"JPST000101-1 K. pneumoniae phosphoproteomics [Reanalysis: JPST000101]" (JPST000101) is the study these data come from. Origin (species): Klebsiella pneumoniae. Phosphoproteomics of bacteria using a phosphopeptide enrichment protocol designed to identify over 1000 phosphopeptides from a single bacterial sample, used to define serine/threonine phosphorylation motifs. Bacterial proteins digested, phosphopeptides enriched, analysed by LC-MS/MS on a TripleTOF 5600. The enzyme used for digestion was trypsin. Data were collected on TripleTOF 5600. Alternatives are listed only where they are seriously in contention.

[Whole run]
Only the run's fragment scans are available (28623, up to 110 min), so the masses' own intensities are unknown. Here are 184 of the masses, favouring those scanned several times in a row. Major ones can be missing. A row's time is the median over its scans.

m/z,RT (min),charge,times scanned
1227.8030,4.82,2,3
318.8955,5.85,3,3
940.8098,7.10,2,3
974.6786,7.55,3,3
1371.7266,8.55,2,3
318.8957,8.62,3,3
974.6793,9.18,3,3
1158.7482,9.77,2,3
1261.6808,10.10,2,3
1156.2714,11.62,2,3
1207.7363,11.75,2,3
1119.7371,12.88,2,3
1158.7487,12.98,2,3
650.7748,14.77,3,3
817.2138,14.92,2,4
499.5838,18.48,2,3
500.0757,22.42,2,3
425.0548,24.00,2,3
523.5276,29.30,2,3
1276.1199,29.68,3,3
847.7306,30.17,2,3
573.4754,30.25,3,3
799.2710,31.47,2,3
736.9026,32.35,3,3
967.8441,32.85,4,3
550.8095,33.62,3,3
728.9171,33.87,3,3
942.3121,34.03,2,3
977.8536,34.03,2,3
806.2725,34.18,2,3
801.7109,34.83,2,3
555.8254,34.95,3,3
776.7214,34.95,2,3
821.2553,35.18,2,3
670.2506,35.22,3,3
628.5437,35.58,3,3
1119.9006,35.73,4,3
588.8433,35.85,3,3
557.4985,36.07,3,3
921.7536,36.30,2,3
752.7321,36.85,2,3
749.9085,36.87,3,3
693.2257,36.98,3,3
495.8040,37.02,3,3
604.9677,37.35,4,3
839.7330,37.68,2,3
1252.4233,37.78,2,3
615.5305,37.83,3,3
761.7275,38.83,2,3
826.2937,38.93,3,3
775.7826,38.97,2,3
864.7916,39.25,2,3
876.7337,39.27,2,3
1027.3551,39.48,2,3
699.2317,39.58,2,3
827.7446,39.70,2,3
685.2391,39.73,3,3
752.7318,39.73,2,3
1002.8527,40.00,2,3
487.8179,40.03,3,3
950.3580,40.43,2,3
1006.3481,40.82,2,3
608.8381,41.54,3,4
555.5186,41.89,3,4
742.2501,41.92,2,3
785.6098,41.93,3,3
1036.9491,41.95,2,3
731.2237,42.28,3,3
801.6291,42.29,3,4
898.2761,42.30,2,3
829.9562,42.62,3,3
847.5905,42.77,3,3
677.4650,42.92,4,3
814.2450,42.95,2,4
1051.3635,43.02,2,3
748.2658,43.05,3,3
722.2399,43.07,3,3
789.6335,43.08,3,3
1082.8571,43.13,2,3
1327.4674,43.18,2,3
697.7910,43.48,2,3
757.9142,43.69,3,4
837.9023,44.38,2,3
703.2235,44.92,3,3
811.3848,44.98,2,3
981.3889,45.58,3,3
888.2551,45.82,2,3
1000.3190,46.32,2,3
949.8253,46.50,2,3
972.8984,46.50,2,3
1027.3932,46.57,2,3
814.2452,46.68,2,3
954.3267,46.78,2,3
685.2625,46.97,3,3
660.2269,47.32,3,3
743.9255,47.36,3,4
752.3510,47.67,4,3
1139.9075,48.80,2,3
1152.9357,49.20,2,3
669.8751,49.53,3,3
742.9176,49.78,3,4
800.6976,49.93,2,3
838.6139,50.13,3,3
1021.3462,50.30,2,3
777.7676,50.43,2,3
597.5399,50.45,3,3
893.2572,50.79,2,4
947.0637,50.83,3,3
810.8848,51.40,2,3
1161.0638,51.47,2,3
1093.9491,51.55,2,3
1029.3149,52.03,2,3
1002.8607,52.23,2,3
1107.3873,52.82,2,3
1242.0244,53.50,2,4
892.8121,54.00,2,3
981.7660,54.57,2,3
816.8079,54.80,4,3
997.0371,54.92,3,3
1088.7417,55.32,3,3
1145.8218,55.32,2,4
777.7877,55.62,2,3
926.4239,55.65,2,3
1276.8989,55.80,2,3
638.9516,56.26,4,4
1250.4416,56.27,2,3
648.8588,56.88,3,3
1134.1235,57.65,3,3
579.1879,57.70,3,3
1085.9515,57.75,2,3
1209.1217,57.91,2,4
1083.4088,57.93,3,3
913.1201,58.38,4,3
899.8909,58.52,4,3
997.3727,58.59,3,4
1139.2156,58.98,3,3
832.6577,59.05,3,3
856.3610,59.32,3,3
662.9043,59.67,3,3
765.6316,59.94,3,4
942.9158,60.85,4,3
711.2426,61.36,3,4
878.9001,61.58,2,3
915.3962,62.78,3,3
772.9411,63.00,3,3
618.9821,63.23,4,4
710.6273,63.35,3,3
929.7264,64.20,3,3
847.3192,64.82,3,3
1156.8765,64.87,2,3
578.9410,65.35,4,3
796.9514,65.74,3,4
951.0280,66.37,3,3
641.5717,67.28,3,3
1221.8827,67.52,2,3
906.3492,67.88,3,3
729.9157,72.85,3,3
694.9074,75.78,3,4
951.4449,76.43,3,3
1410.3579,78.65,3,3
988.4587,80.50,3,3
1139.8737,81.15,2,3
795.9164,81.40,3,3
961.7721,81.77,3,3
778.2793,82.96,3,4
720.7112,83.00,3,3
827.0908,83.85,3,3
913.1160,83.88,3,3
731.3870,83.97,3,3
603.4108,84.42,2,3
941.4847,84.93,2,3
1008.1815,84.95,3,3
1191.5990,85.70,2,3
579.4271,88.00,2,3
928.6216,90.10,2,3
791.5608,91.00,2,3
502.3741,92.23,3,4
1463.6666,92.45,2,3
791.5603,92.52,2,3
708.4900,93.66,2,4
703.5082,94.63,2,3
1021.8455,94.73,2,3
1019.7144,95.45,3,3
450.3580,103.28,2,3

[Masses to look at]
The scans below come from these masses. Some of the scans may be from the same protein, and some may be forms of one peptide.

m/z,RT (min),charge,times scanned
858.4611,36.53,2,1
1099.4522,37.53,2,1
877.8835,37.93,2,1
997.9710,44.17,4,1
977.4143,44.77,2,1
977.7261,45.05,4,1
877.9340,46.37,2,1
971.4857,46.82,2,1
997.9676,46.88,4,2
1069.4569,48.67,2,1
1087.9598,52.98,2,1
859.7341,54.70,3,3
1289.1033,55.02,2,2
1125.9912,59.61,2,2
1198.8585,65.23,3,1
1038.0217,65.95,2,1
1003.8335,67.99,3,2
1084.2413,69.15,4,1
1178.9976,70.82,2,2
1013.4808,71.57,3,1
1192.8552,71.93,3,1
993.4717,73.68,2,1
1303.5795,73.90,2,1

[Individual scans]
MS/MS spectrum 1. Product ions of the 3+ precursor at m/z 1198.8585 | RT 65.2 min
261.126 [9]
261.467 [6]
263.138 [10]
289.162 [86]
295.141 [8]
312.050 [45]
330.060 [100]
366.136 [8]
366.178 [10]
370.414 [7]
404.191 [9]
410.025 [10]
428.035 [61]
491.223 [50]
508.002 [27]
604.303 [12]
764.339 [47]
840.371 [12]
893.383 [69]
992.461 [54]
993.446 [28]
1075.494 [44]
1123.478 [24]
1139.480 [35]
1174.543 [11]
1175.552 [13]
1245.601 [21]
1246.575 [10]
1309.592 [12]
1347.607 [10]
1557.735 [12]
Top candidate: GVGGDEDANMETIIYEGYGPGGTAVM(ox)VEC(cam)LSDNR isolated at M+2, probability 0.80; or something unlisted, probability 0.20
From: Probable transcriptional regulatory protein KPN78578_23430 (KPN78578_23430, A6TB33), if the peptide is right
Peak labels: 289.162 y2; 404.191 y3; 491.223 y4; 604.303 y5; 764.339 y6; 893.383 y7; 992.461 y8; 1139.480 y9; 1309.592 y11; 1075.494 y9-CH4SO; 1245.601 y11-CH4SO; 1557.735 y15-CH4SO

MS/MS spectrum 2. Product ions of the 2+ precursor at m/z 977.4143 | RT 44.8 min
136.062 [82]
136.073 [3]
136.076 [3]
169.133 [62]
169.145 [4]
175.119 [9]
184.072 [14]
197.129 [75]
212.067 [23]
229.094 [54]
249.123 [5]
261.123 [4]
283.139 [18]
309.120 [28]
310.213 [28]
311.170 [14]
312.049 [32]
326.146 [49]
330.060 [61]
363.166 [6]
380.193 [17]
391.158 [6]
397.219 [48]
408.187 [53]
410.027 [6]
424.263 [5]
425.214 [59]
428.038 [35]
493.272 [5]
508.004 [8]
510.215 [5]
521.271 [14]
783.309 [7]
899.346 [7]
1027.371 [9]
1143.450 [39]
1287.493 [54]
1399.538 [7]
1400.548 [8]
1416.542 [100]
Top candidate: NNPVIPYEEDC(gsh)VTR, probability 0.85; or something unlisted, probability 0.15
From: Ethanolamine ammonia-lyase large subunit (eutB_3, A0A378FZR4)
Peak labels: 175.119 y1; 783.309 y4; 1416.542 y9; 229.094 b2; 326.146 b3; 425.214 b4; 212.067 b2-NH3; 309.120 b3-NH3; 408.187 b4-NH3; 521.271 b5-NH3; 397.219 a4; 310.213 int. PVI; 311.170 int. NPV; 136.076 imm. Y

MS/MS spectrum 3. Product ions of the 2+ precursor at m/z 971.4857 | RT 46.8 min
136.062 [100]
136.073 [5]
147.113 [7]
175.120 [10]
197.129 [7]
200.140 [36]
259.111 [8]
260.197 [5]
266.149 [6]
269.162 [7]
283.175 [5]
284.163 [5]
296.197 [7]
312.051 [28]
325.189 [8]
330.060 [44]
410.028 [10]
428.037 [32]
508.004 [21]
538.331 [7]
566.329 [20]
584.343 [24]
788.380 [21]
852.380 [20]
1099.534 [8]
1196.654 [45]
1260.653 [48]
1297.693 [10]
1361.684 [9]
Top candidate: AKS(ph)TLTPVVISNM(ox)DEIK, probability 0.45; or AKSTLT(ph)PVVISNM(ox)DEIK, probability 0.30; or AKST(ph)LTPVVISNM(ox)DEIK, probability 0.15
The peaks do not settle the modification site.
From: PTS system glucose-specific EIIA component (crr, W9BB51)
Peak labels, taking the likeliest candidate: 147.113 y1; 260.197 y2; 852.380 y7; 1260.653 y11; 1361.684 y12; 200.140 b2; 788.380 y7-CH4SO; 1196.654 y11-CH4SO; 269.162 b3-H3PO4; 584.343 b6-H3PO4; 296.197 int. PVV

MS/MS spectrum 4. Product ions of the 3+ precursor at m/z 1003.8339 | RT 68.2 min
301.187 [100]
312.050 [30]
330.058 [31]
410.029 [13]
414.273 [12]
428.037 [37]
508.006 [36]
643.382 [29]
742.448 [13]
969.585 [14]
Top candidate: LVMSSDSYGEIIGQFNSPDGAVVGATLPGK, probability 0.60; or something unlisted, probability 0.40
From: DUF1471 domain-containing protein (DW286_20600, A0A332K0C0), if the peptide is right
Peak labels: 301.187 y3; 414.273 y4; 643.382 y7; 742.448 y8; 969.585 y11

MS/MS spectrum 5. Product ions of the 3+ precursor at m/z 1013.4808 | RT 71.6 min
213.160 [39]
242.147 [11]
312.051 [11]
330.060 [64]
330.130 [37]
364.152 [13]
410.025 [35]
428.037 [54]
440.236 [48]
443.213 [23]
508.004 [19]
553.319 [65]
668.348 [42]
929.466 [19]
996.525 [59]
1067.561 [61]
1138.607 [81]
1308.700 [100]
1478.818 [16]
Top candidate: IVDDMFDTMYAEEGIGLAATQVDIHQR, probability 0.90
From: Peptide deformylase (def, A6TEU0)
Peak labels: 440.236 y3; 553.319 y4; 668.348 y5; 996.525 y8; 1067.561 y9; 1138.607 y10; 1308.700 y12; 1478.818 y14; 213.160 b2; 443.213 b4; 330.130 int. VDD; 364.152 int. FDT

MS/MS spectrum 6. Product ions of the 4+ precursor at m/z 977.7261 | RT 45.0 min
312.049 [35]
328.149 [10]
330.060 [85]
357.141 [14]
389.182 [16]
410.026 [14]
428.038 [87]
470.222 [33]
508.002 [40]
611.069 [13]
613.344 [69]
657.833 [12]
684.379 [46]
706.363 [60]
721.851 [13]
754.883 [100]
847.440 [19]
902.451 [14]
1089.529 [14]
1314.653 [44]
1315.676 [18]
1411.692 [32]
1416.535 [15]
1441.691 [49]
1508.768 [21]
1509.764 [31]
Top candidate: GSDPIPGAEQYGRPQASAQPQYTPPPQQNYAPQAAAR, probability 0.90
From: Periplasmic ligand-binding sensor protein (NCTC204_00418, A0A377ZH76)
Peak labels: 613.344 y6; 684.379 y7; 847.440 y8; 1089.529 y10; 1314.653 y12; 657.833 y12 2+; 1411.692 y13; 706.363 y13 2+; 1508.768 y14; 754.883 y14 2+; 357.141 b4; 470.222 b5; 389.182 int. PQY; 1509.764 y14 M+1

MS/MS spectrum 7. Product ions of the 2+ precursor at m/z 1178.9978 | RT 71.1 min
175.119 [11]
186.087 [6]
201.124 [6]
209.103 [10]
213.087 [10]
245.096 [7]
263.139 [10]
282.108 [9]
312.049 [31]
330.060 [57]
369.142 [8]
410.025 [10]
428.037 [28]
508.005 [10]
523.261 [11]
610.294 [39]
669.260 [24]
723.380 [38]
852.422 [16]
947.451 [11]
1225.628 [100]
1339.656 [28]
Top candidate: SYDPDS(ph)SWNPYLELSANYR, probability 0.30; or SYDPDSS(ph)WNPYLELSANYR, probability 0.25; or S(ph)YDPDSSWNPYLELSANYR, probability 0.20; or SY(ph)DPDSSWNPYLELSANYR, probability 0.15
The peaks do not settle the modification site.
From: MipA/OmpV family protein (H7U16_13270, A0A7X1LMN0)
Peak labels, taking the likeliest candidate: 175.119 y1; 523.261 y4; 610.294 y5; 723.380 y6; 852.422 y7; 1225.628 y10; 1339.656 y11; 947.451 y16-H3PO4 2+; 186.087 int. AN; 201.124 int. LS; 213.087 int. DP

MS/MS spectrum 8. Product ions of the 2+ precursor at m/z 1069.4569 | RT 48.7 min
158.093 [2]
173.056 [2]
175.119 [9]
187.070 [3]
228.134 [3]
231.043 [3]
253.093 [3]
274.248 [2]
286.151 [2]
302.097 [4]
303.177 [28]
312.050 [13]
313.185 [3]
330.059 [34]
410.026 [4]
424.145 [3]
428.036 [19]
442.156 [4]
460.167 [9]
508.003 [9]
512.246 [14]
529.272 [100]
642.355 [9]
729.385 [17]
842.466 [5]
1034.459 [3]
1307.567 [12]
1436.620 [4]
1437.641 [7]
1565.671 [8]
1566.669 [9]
Top candidate: DGETGIEEGC(gsh)LSIPEQR, probability 0.85; or something unlisted, probability 0.15
From: Peptide deformylase (def, A6TEU0)
Peak labels: 175.119 y1; 303.177 y2; 529.272 y4; 642.355 y5; 729.385 y6; 842.466 y7; 1307.567 y9; 1436.620 y10; 1565.671 y11; 173.056 b2; 302.097 b3; 460.167 b5; 158.093 y1-NH3; 286.151 y2-NH3; 512.246 y4-NH3; 442.156 b5-H2O; 187.070 int. GE; 1566.669 y11 M+1

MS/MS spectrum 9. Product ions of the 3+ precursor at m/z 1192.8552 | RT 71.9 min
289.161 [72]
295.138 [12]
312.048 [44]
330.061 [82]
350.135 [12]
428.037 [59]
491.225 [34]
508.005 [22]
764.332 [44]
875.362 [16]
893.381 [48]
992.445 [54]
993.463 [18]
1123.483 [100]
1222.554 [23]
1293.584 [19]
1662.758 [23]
Top candidate: GVGGDEDANMETIIYEGYGPGGTAVMVEC(cam)LSDNR, probability 0.90
From: Probable transcriptional regulatory protein KPN78578_23430 (KPN78578_23430, A6TB33)
Peak labels: 289.161 y2; 491.225 y4; 764.332 y6; 893.381 y7; 992.445 y8; 1123.483 y9; 1222.554 y10; 1293.584 y11; 1662.758 y16; 875.362 y7-H2O; 350.135 int. YEG

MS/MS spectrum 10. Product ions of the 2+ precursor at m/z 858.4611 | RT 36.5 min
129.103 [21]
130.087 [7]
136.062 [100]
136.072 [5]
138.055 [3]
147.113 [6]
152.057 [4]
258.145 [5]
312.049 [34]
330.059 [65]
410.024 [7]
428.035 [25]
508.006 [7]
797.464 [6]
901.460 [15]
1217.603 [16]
Top candidate: KIGSISGTAPTQGELEK, probability 0.60; or something unlisted, probability 0.40
From: DUF1471 domain-containing protein (DW286_20600, A0A332K0C0), if the peptide is right
Peak labels: 147.113 y1; 901.460 y8; 1217.603 y12; 129.103 y1-H2O; 130.087 y1-NH3; 258.145 y2-H2O; 797.464 b9-H2O

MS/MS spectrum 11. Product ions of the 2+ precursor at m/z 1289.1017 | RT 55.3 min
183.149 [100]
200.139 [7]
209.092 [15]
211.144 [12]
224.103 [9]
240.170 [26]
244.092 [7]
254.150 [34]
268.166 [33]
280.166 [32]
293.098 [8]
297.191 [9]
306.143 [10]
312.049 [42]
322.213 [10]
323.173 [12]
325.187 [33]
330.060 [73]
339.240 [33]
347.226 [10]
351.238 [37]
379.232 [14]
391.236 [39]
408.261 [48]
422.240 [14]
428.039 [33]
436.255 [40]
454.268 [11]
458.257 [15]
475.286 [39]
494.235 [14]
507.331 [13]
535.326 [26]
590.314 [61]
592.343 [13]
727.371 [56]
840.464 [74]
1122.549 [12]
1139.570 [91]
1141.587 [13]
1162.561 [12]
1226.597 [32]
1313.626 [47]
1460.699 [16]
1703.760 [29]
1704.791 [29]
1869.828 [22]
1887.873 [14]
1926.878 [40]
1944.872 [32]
Top candidate: VGPIS(ph)VGPSGGEFSSPSDLHDQLSK, probability 0.55; or VGPISVGPS(ph)GGEFSSPSDLHDQLSK, probability 0.40
The peaks do not settle the modification site.
From: DUF1471 domain-containing protein (H7U16_09620, A0A7X1HWT5)
Peak labels, taking the likeliest candidate: 347.226 y3; 475.286 y4; 590.314 y5; 727.371 y6; 840.464 y7; 1139.570 y10; 1226.597 y11; 1313.626 y12; 1460.699 y13; 1703.760 y16; 1887.873 y18; 1944.872 y19; 254.150 b3; 458.257 y4-NH3; 1122.549 y10-NH3; 1869.828 y18-H2O; 1926.878 y19-H2O; 436.255 b5-H3PO4; 535.326 b6-H3PO4; 592.343 b7-H3PO4; 183.149 int. PI-CO; 211.144 int. PI; 244.092 int. DQ; 268.166 int. GPI; 494.235 int. LHDQ

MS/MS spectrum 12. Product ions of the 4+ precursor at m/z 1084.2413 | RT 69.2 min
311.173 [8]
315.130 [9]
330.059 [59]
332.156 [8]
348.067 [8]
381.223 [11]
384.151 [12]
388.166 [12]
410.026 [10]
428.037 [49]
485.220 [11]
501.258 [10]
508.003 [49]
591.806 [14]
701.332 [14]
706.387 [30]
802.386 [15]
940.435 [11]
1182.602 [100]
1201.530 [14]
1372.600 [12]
Top candidate: AENC(cam)ILVDDSSAGAQSGIAAGM(ox)DVFYFC(cam)ADPHNQPIDHPK, probability 0.60; or something unlisted, probability 0.40
From: a variant or close relative of Phosphatase YieH (NCTC9140_00673, A0A377THA5), if the peptide is right
Peak labels: 381.223 y3; 706.387 y6; 1182.602 y10; 591.806 y10 2+; 315.130 b3; 701.332 b6; 388.166 int. NC(cam)I

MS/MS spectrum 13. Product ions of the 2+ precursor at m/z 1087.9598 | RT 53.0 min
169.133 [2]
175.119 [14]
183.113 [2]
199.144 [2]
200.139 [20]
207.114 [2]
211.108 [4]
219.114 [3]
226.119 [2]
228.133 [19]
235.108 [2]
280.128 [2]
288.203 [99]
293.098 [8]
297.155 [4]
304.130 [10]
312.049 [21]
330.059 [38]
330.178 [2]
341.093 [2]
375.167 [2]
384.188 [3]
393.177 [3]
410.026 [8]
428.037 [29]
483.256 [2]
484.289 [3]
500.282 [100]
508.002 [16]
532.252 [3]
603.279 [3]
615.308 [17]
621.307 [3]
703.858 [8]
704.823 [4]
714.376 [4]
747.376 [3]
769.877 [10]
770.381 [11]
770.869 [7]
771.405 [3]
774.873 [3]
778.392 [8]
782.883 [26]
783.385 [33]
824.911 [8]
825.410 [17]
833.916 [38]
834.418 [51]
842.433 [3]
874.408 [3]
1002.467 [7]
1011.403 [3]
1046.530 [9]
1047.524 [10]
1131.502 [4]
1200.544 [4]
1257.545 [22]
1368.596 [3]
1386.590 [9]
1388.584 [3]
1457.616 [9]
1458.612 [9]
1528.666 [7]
Top candidate: NLSSFAAEGS(ph)EC(cam)QVDPDLR, probability 0.99
From: Glyoxalase (elbB, A0A378B3S0)
Peak labels: 175.119 y1; 288.203 y2; 500.282 y4; 615.308 y5; 714.376 y6; 842.433 y7; 1002.467 y8; 1131.502 y9; 228.133 b2; 483.256 y4-NH3; 825.410 y7-NH3; 1257.545 y11-H3PO4; 1386.590 y12-H3PO4; 1528.666 y14-H3PO4; 211.108 b2-NH3; 297.155 b3-H2O; 384.188 b4-H2O; 603.279 b6-NH3; 200.139 a2; 207.114 int. SF-CO; 219.114 int. FA; 235.108 int. SF; 393.177 int. SSFA

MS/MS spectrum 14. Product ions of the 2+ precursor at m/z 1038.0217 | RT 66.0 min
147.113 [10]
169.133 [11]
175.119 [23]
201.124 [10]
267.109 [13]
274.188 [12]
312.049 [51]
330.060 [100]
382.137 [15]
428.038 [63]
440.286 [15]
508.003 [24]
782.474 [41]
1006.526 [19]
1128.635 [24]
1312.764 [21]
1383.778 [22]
Top candidate: HEDM(ox)YAAINELINKLER, probability 0.90
From: YhbH sigma 54 modulator (yfiA, A6TCK4)
Peak labels: 175.119 y1; 1128.635 y9; 1312.764 y11; 1383.778 y12; 267.109 b2; 382.137 b3

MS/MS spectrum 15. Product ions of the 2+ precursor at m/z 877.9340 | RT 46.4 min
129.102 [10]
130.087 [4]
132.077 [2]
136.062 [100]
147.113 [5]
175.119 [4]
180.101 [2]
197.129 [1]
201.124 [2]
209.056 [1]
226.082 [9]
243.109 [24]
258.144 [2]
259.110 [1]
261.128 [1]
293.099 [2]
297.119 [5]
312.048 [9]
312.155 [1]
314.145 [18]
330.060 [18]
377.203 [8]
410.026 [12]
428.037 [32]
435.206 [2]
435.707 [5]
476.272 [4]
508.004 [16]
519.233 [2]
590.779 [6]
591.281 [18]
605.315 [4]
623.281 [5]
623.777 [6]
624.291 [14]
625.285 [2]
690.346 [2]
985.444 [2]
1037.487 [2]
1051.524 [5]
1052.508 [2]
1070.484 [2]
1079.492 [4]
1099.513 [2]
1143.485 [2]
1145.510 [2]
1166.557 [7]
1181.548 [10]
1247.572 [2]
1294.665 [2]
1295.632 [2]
Top candidate: NQAFKN(deam)GEFIEVTEK, probability 0.95
From: Alkyl hydroperoxide reductase C (ahpC, A6T679)
Peak labels: 147.113 y1; 377.203 y3; 476.272 y4; 605.315 y5; 1051.524 y9; 1166.557 y10; 1294.665 y11; 243.109 b2; 314.145 b3; 519.233 b9 2+; 129.102 y1-H2O; 130.087 y1-NH3; 258.144 y2-H2O; 226.082 b2-NH3; 297.119 b3-NH3

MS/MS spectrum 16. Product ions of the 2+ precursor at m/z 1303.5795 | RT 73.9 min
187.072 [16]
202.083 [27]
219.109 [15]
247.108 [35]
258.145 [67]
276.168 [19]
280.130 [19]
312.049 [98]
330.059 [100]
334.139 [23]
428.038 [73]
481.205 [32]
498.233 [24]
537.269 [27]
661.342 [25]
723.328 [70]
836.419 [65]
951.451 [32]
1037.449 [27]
Top candidate: GASGGYSVGYDTYDLFDLGEFDQK isolated at M+2, probability 0.60; or something unlisted, probability 0.40
From: Alpha-amylase (KPZU09_01230, A0A919HPV1), if the peptide is right
Peak labels: 537.269 y4; 723.328 y6; 836.419 y7; 951.451 y8; 258.145 y2-NH3; 202.083 int. SGG; 334.139 int. GEF

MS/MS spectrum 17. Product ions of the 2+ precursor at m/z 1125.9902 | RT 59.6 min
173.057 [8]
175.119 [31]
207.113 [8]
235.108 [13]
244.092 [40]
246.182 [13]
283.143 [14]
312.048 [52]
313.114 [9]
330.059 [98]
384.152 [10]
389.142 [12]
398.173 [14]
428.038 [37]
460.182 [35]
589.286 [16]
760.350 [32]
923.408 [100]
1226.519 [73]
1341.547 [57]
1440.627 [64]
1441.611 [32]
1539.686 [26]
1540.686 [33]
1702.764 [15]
Top candidate: DGAASFYVVDTSDYGNGGNWR, probability 0.99
From: Protein ydgH (ydgH, A0A2X3KKU5)
Peak labels: 175.119 y1; 589.286 y5; 760.350 y7; 923.408 y8; 1226.519 y11; 1341.547 y12; 1440.627 y13; 1539.686 y14; 1702.764 y15; 173.057 b2; 244.092 b3; 384.152 b5-H2O; 207.113 int. SF-CO; 235.108 int. SF; 398.173 int. SFY; 1540.686 y14 M+1

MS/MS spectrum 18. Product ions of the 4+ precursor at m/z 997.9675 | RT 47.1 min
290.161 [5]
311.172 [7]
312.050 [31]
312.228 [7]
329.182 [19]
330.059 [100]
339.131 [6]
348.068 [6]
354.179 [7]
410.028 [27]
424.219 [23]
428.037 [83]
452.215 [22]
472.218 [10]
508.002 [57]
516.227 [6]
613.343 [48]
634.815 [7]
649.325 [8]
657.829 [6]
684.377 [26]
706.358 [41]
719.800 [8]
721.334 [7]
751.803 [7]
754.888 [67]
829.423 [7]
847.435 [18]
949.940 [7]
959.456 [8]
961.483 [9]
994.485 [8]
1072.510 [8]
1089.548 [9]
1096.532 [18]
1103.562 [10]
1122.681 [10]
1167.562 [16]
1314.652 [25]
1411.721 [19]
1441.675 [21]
Top candidate: GS(ph)DPIPGAEQYGRPQASAQPQYTPPPQQNYAPQAAAR isolated at M+1, probability 0.40; or GSDPIPGAEQY(ph)GRPQASAQPQYTPPPQQNYAPQAAAR isolated at M+1, probability 0.15; or GSDPIPGAEQYGRPQAS(ph)AQPQYTPPPQQNYAPQAAAR isolated at M+1, probability 0.10; or GSDPIPGAEQYGRPQASAQPQY(ph)TPPPQQNYAPQAAAR isolated at M+1, probability 0.10; or something unlisted, probability 0.25
The peaks do not settle the modification site.
From: Periplasmic ligand-binding sensor protein (NCTC204_00418, A0A377ZH76), if the peptide is right
Peak labels, taking the likeliest candidate: 613.343 y6; 684.377 y7; 847.435 y8; 424.219 y8 2+; 961.483 y9; 1089.548 y10; 1314.652 y12; 657.829 y12 2+; 1411.721 y13; 706.358 y13 2+; 754.888 y14 2+; 1072.510 y10-NH3; 649.325 y12-NH3 2+; 339.131 b4-H3PO4; 452.215 b5-H3PO4; 354.179 int. QPQ

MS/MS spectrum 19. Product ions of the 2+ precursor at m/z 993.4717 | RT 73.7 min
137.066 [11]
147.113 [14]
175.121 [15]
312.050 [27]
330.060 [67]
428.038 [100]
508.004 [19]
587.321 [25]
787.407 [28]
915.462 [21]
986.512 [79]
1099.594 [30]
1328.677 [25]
Top candidate: EDGNGWDLLAQAEGALGNR, probability 0.90
From: Beta-barrel assembly-enhancing protease (yggG_1, A0A377XER0)
Peak labels: 175.121 y1; 587.321 y6; 787.407 y8; 915.462 y9; 986.512 y10; 1099.594 y11

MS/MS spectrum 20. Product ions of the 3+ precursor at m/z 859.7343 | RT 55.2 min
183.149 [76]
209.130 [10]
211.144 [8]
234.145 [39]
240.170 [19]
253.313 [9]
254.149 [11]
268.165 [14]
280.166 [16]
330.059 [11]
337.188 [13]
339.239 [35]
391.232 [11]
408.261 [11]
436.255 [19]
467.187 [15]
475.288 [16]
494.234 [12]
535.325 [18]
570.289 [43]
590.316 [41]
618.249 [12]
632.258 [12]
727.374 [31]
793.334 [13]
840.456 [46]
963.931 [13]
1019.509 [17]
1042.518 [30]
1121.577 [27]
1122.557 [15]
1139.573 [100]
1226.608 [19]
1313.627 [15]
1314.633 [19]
Top candidate: VGPISVGPS(ph)GGEFSSPSDLHDQLSK, probability 0.65; or VGPIS(ph)VGPSGGEFSSPSDLHDQLSK, probability 0.25
The peaks do not settle the modification site.
From: DUF1471 domain-containing protein (H7U16_09620, A0A7X1HWT5)
Peak labels, taking the likeliest candidate: 234.145 y2; 475.288 y4; 590.316 y5; 727.374 y6; 840.456 y7; 1042.518 y9; 1139.573 y10; 570.289 y10 2+; 1226.608 y11; 1313.627 y12; 254.149 b3; 1122.557 y10-NH3; 436.255 b5-H2O; 535.325 b6-H2O; 1019.509 b12-H3PO4; 183.149 int. PI-CO; 211.144 int. PI; 268.165 int. GPI; 494.234 int. LHDQ; 1314.633 y12 M+1

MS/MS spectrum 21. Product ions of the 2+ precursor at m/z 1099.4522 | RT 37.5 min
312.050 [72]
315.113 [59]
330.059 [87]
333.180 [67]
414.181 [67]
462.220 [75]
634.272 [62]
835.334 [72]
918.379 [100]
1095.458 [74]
Top candidate: SGTDDDPGC(cam)VVIM(ox)SNGDEGEK, probability 0.90
From: Alpha-amylase (KPZU09_01230, A0A919HPV1)
Peak labels: 333.180 y3; 462.220 y4; 634.272 y6; 835.334 y8; 1095.458 y10; 918.379 y9-CH4SO; 315.113 int. PGC(cam); 414.181 int. PGC(cam)V

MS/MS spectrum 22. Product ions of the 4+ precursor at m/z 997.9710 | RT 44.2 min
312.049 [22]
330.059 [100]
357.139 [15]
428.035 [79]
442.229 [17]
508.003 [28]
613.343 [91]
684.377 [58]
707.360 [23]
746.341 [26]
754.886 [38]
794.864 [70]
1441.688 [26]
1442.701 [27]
Top candidate: GSDPIPGAEQYGRPQASAQPQYTPPPQQNY(ph)APQAAAR isolated at M+1, probability 0.45; or GSDPIPGAEQY(ph)GRPQASAQPQYTPPPQQNYAPQAAAR isolated at M+1, probability 0.05; or something unlisted, probability 0.50
The peaks do not settle the modification site.
From: Periplasmic ligand-binding sensor protein (NCTC204_00418, A0A377ZH76), if the peptide is right
Peak labels, taking the likeliest candidate: 613.343 y6; 684.377 y7; 746.341 y13 2+; 794.864 y14 2+; 357.139 b4

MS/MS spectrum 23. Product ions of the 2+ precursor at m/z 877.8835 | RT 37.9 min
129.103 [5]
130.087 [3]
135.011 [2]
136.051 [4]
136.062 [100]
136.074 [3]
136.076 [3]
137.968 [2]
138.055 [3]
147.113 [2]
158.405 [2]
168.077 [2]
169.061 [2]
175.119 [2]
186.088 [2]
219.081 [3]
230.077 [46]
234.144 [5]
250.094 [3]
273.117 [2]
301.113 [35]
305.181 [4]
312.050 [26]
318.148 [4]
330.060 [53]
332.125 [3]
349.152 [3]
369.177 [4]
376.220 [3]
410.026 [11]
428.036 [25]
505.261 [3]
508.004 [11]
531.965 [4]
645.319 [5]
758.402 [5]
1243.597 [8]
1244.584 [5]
Top candidate: DNAIGDANQLS(ph)AEAASK, probability 0.99
From: Putative cell envelope integrity inner membrane protein TolA (NCTC9140_04532, A0A377TVA2)
Peak labels: 147.113 y1; 234.144 y2; 305.181 y3; 376.220 y4; 505.261 y5; 230.077 b2; 301.113 b3; 129.103 y1-H2O; 130.087 y1-NH3; 645.319 y7-H3PO4; 758.402 y8-H3PO4; 1243.597 y13-H3PO4; 273.117 a3

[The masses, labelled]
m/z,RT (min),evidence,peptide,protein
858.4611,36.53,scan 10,KIGSISGTAPTQGELEK (uncertain),"DUF1471 domain-containing protein (A0A332K0C0), if the peptide is right"
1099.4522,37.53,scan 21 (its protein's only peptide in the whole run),SGTDDDPGC(cam)VVIM(ox)SNGDEGEK,Alpha-amylase (A0A919HPV1) (rests on one peptide)
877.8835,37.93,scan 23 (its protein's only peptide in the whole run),DNAIGDANQLS(ph)AEAASK,Putative cell envelope integrity inner membrane protein TolA (A0A377TVA2) (rests on one peptide)
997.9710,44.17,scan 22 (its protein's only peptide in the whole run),GSDPIPGAEQYGRPQASAQPQYTPPPQQNY(ph)APQAAAR isolated at M+1 (only a guess),"Periplasmic ligand-binding sensor protein (A0A377ZH76), if the peptide is right (rests on one peptide)"
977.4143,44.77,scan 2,NNPVIPYEEDC(gsh)VTR,Ethanolamine ammonia-lyase large subunit (A0A378FZR4)
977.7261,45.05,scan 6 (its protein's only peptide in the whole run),GSDPIPGAEQYGRPQASAQPQYTPPPQQNYAPQAAAR,Periplasmic ligand-binding sensor protein (A0A377ZH76) (rests on one peptide)
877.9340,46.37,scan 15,NQAFKN(deam)GEFIEVTEK,ahpC
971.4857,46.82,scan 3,AKS(ph)TLTPVVISNM(ox)DEIK (site uncertain),crr
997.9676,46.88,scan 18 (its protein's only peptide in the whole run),GS(ph)DPIPGAEQYGRPQASAQPQYTPPPQQNYAPQAAAR isolated at M+1 (only a guess),"Periplasmic ligand-binding sensor protein (A0A377ZH76), if the peptide is right (rests on one peptide)"
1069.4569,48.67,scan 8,DGETGIEEGC(gsh)LSIPEQR,def
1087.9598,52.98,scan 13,NLSSFAAEGS(ph)EC(cam)QVDPDLR,elbB
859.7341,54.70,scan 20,VGPISVGPS(ph)GGEFSSPSDLHDQLSK (site uncertain),DUF1471 domain-containing protein (A0A7X1HWT5)
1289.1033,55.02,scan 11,VGPIS(ph)VGPSGGEFSSPSDLHDQLSK (site uncertain),DUF1471 domain-containing protein (A0A7X1HWT5)
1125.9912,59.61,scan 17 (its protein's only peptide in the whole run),DGAASFYVVDTSDYGNGGNWR,ydgH (rests on one peptide)
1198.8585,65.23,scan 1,GVGGDEDANMETIIYEGYGPGGTAVM(ox)VEC(cam)LSDNR isolated at M+2 (uncertain),"KPN78578_23430, if the peptide is right"
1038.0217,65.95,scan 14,HEDM(ox)YAAINELINKLER,yfiA
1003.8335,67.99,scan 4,LVMSSDSYGEIIGQFNSPDGAVVGATLPGK (uncertain),"DUF1471 domain-containing protein (A0A332K0C0), if the peptide is right"
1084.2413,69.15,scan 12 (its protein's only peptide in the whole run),AENC(cam)ILVDDSSAGAQSGIAAGM(ox)DVFYFC(cam)ADPHNQPIDHPK (uncertain),"a variant or close relative of Phosphatase YieH (A0A377THA5), if the peptide is right (rests on one peptide)"
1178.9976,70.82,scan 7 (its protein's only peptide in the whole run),SYDPDS(ph)SWNPYLELSANYR (site uncertain),MipA/OmpV family protein (A0A7X1LMN0) (rests on one peptide)
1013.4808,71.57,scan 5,IVDDMFDTMYAEEGIGLAATQVDIHQR,def
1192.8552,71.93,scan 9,GVGGDEDANMETIIYEGYGPGGTAVMVEC(cam)LSDNR,KPN78578_23430
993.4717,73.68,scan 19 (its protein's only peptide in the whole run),EDGNGWDLLAQAEGALGNR,Beta-barrel assembly-enhancing protease (A0A377XER0) (rests on one peptide)
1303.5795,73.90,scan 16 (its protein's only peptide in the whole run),GASGGYSVGYDTYDLFDLGEFDQK isolated at M+2 (uncertain),"Alpha-amylase (A0A919HPV1), if the peptide is right (rests on one peptide)"

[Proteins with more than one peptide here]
- Scans 5 and 8: 2 peptides of Peptide deformylase (def, A6TEU0). These scans cover residues 31-57 and 82-98 of its 169 residues.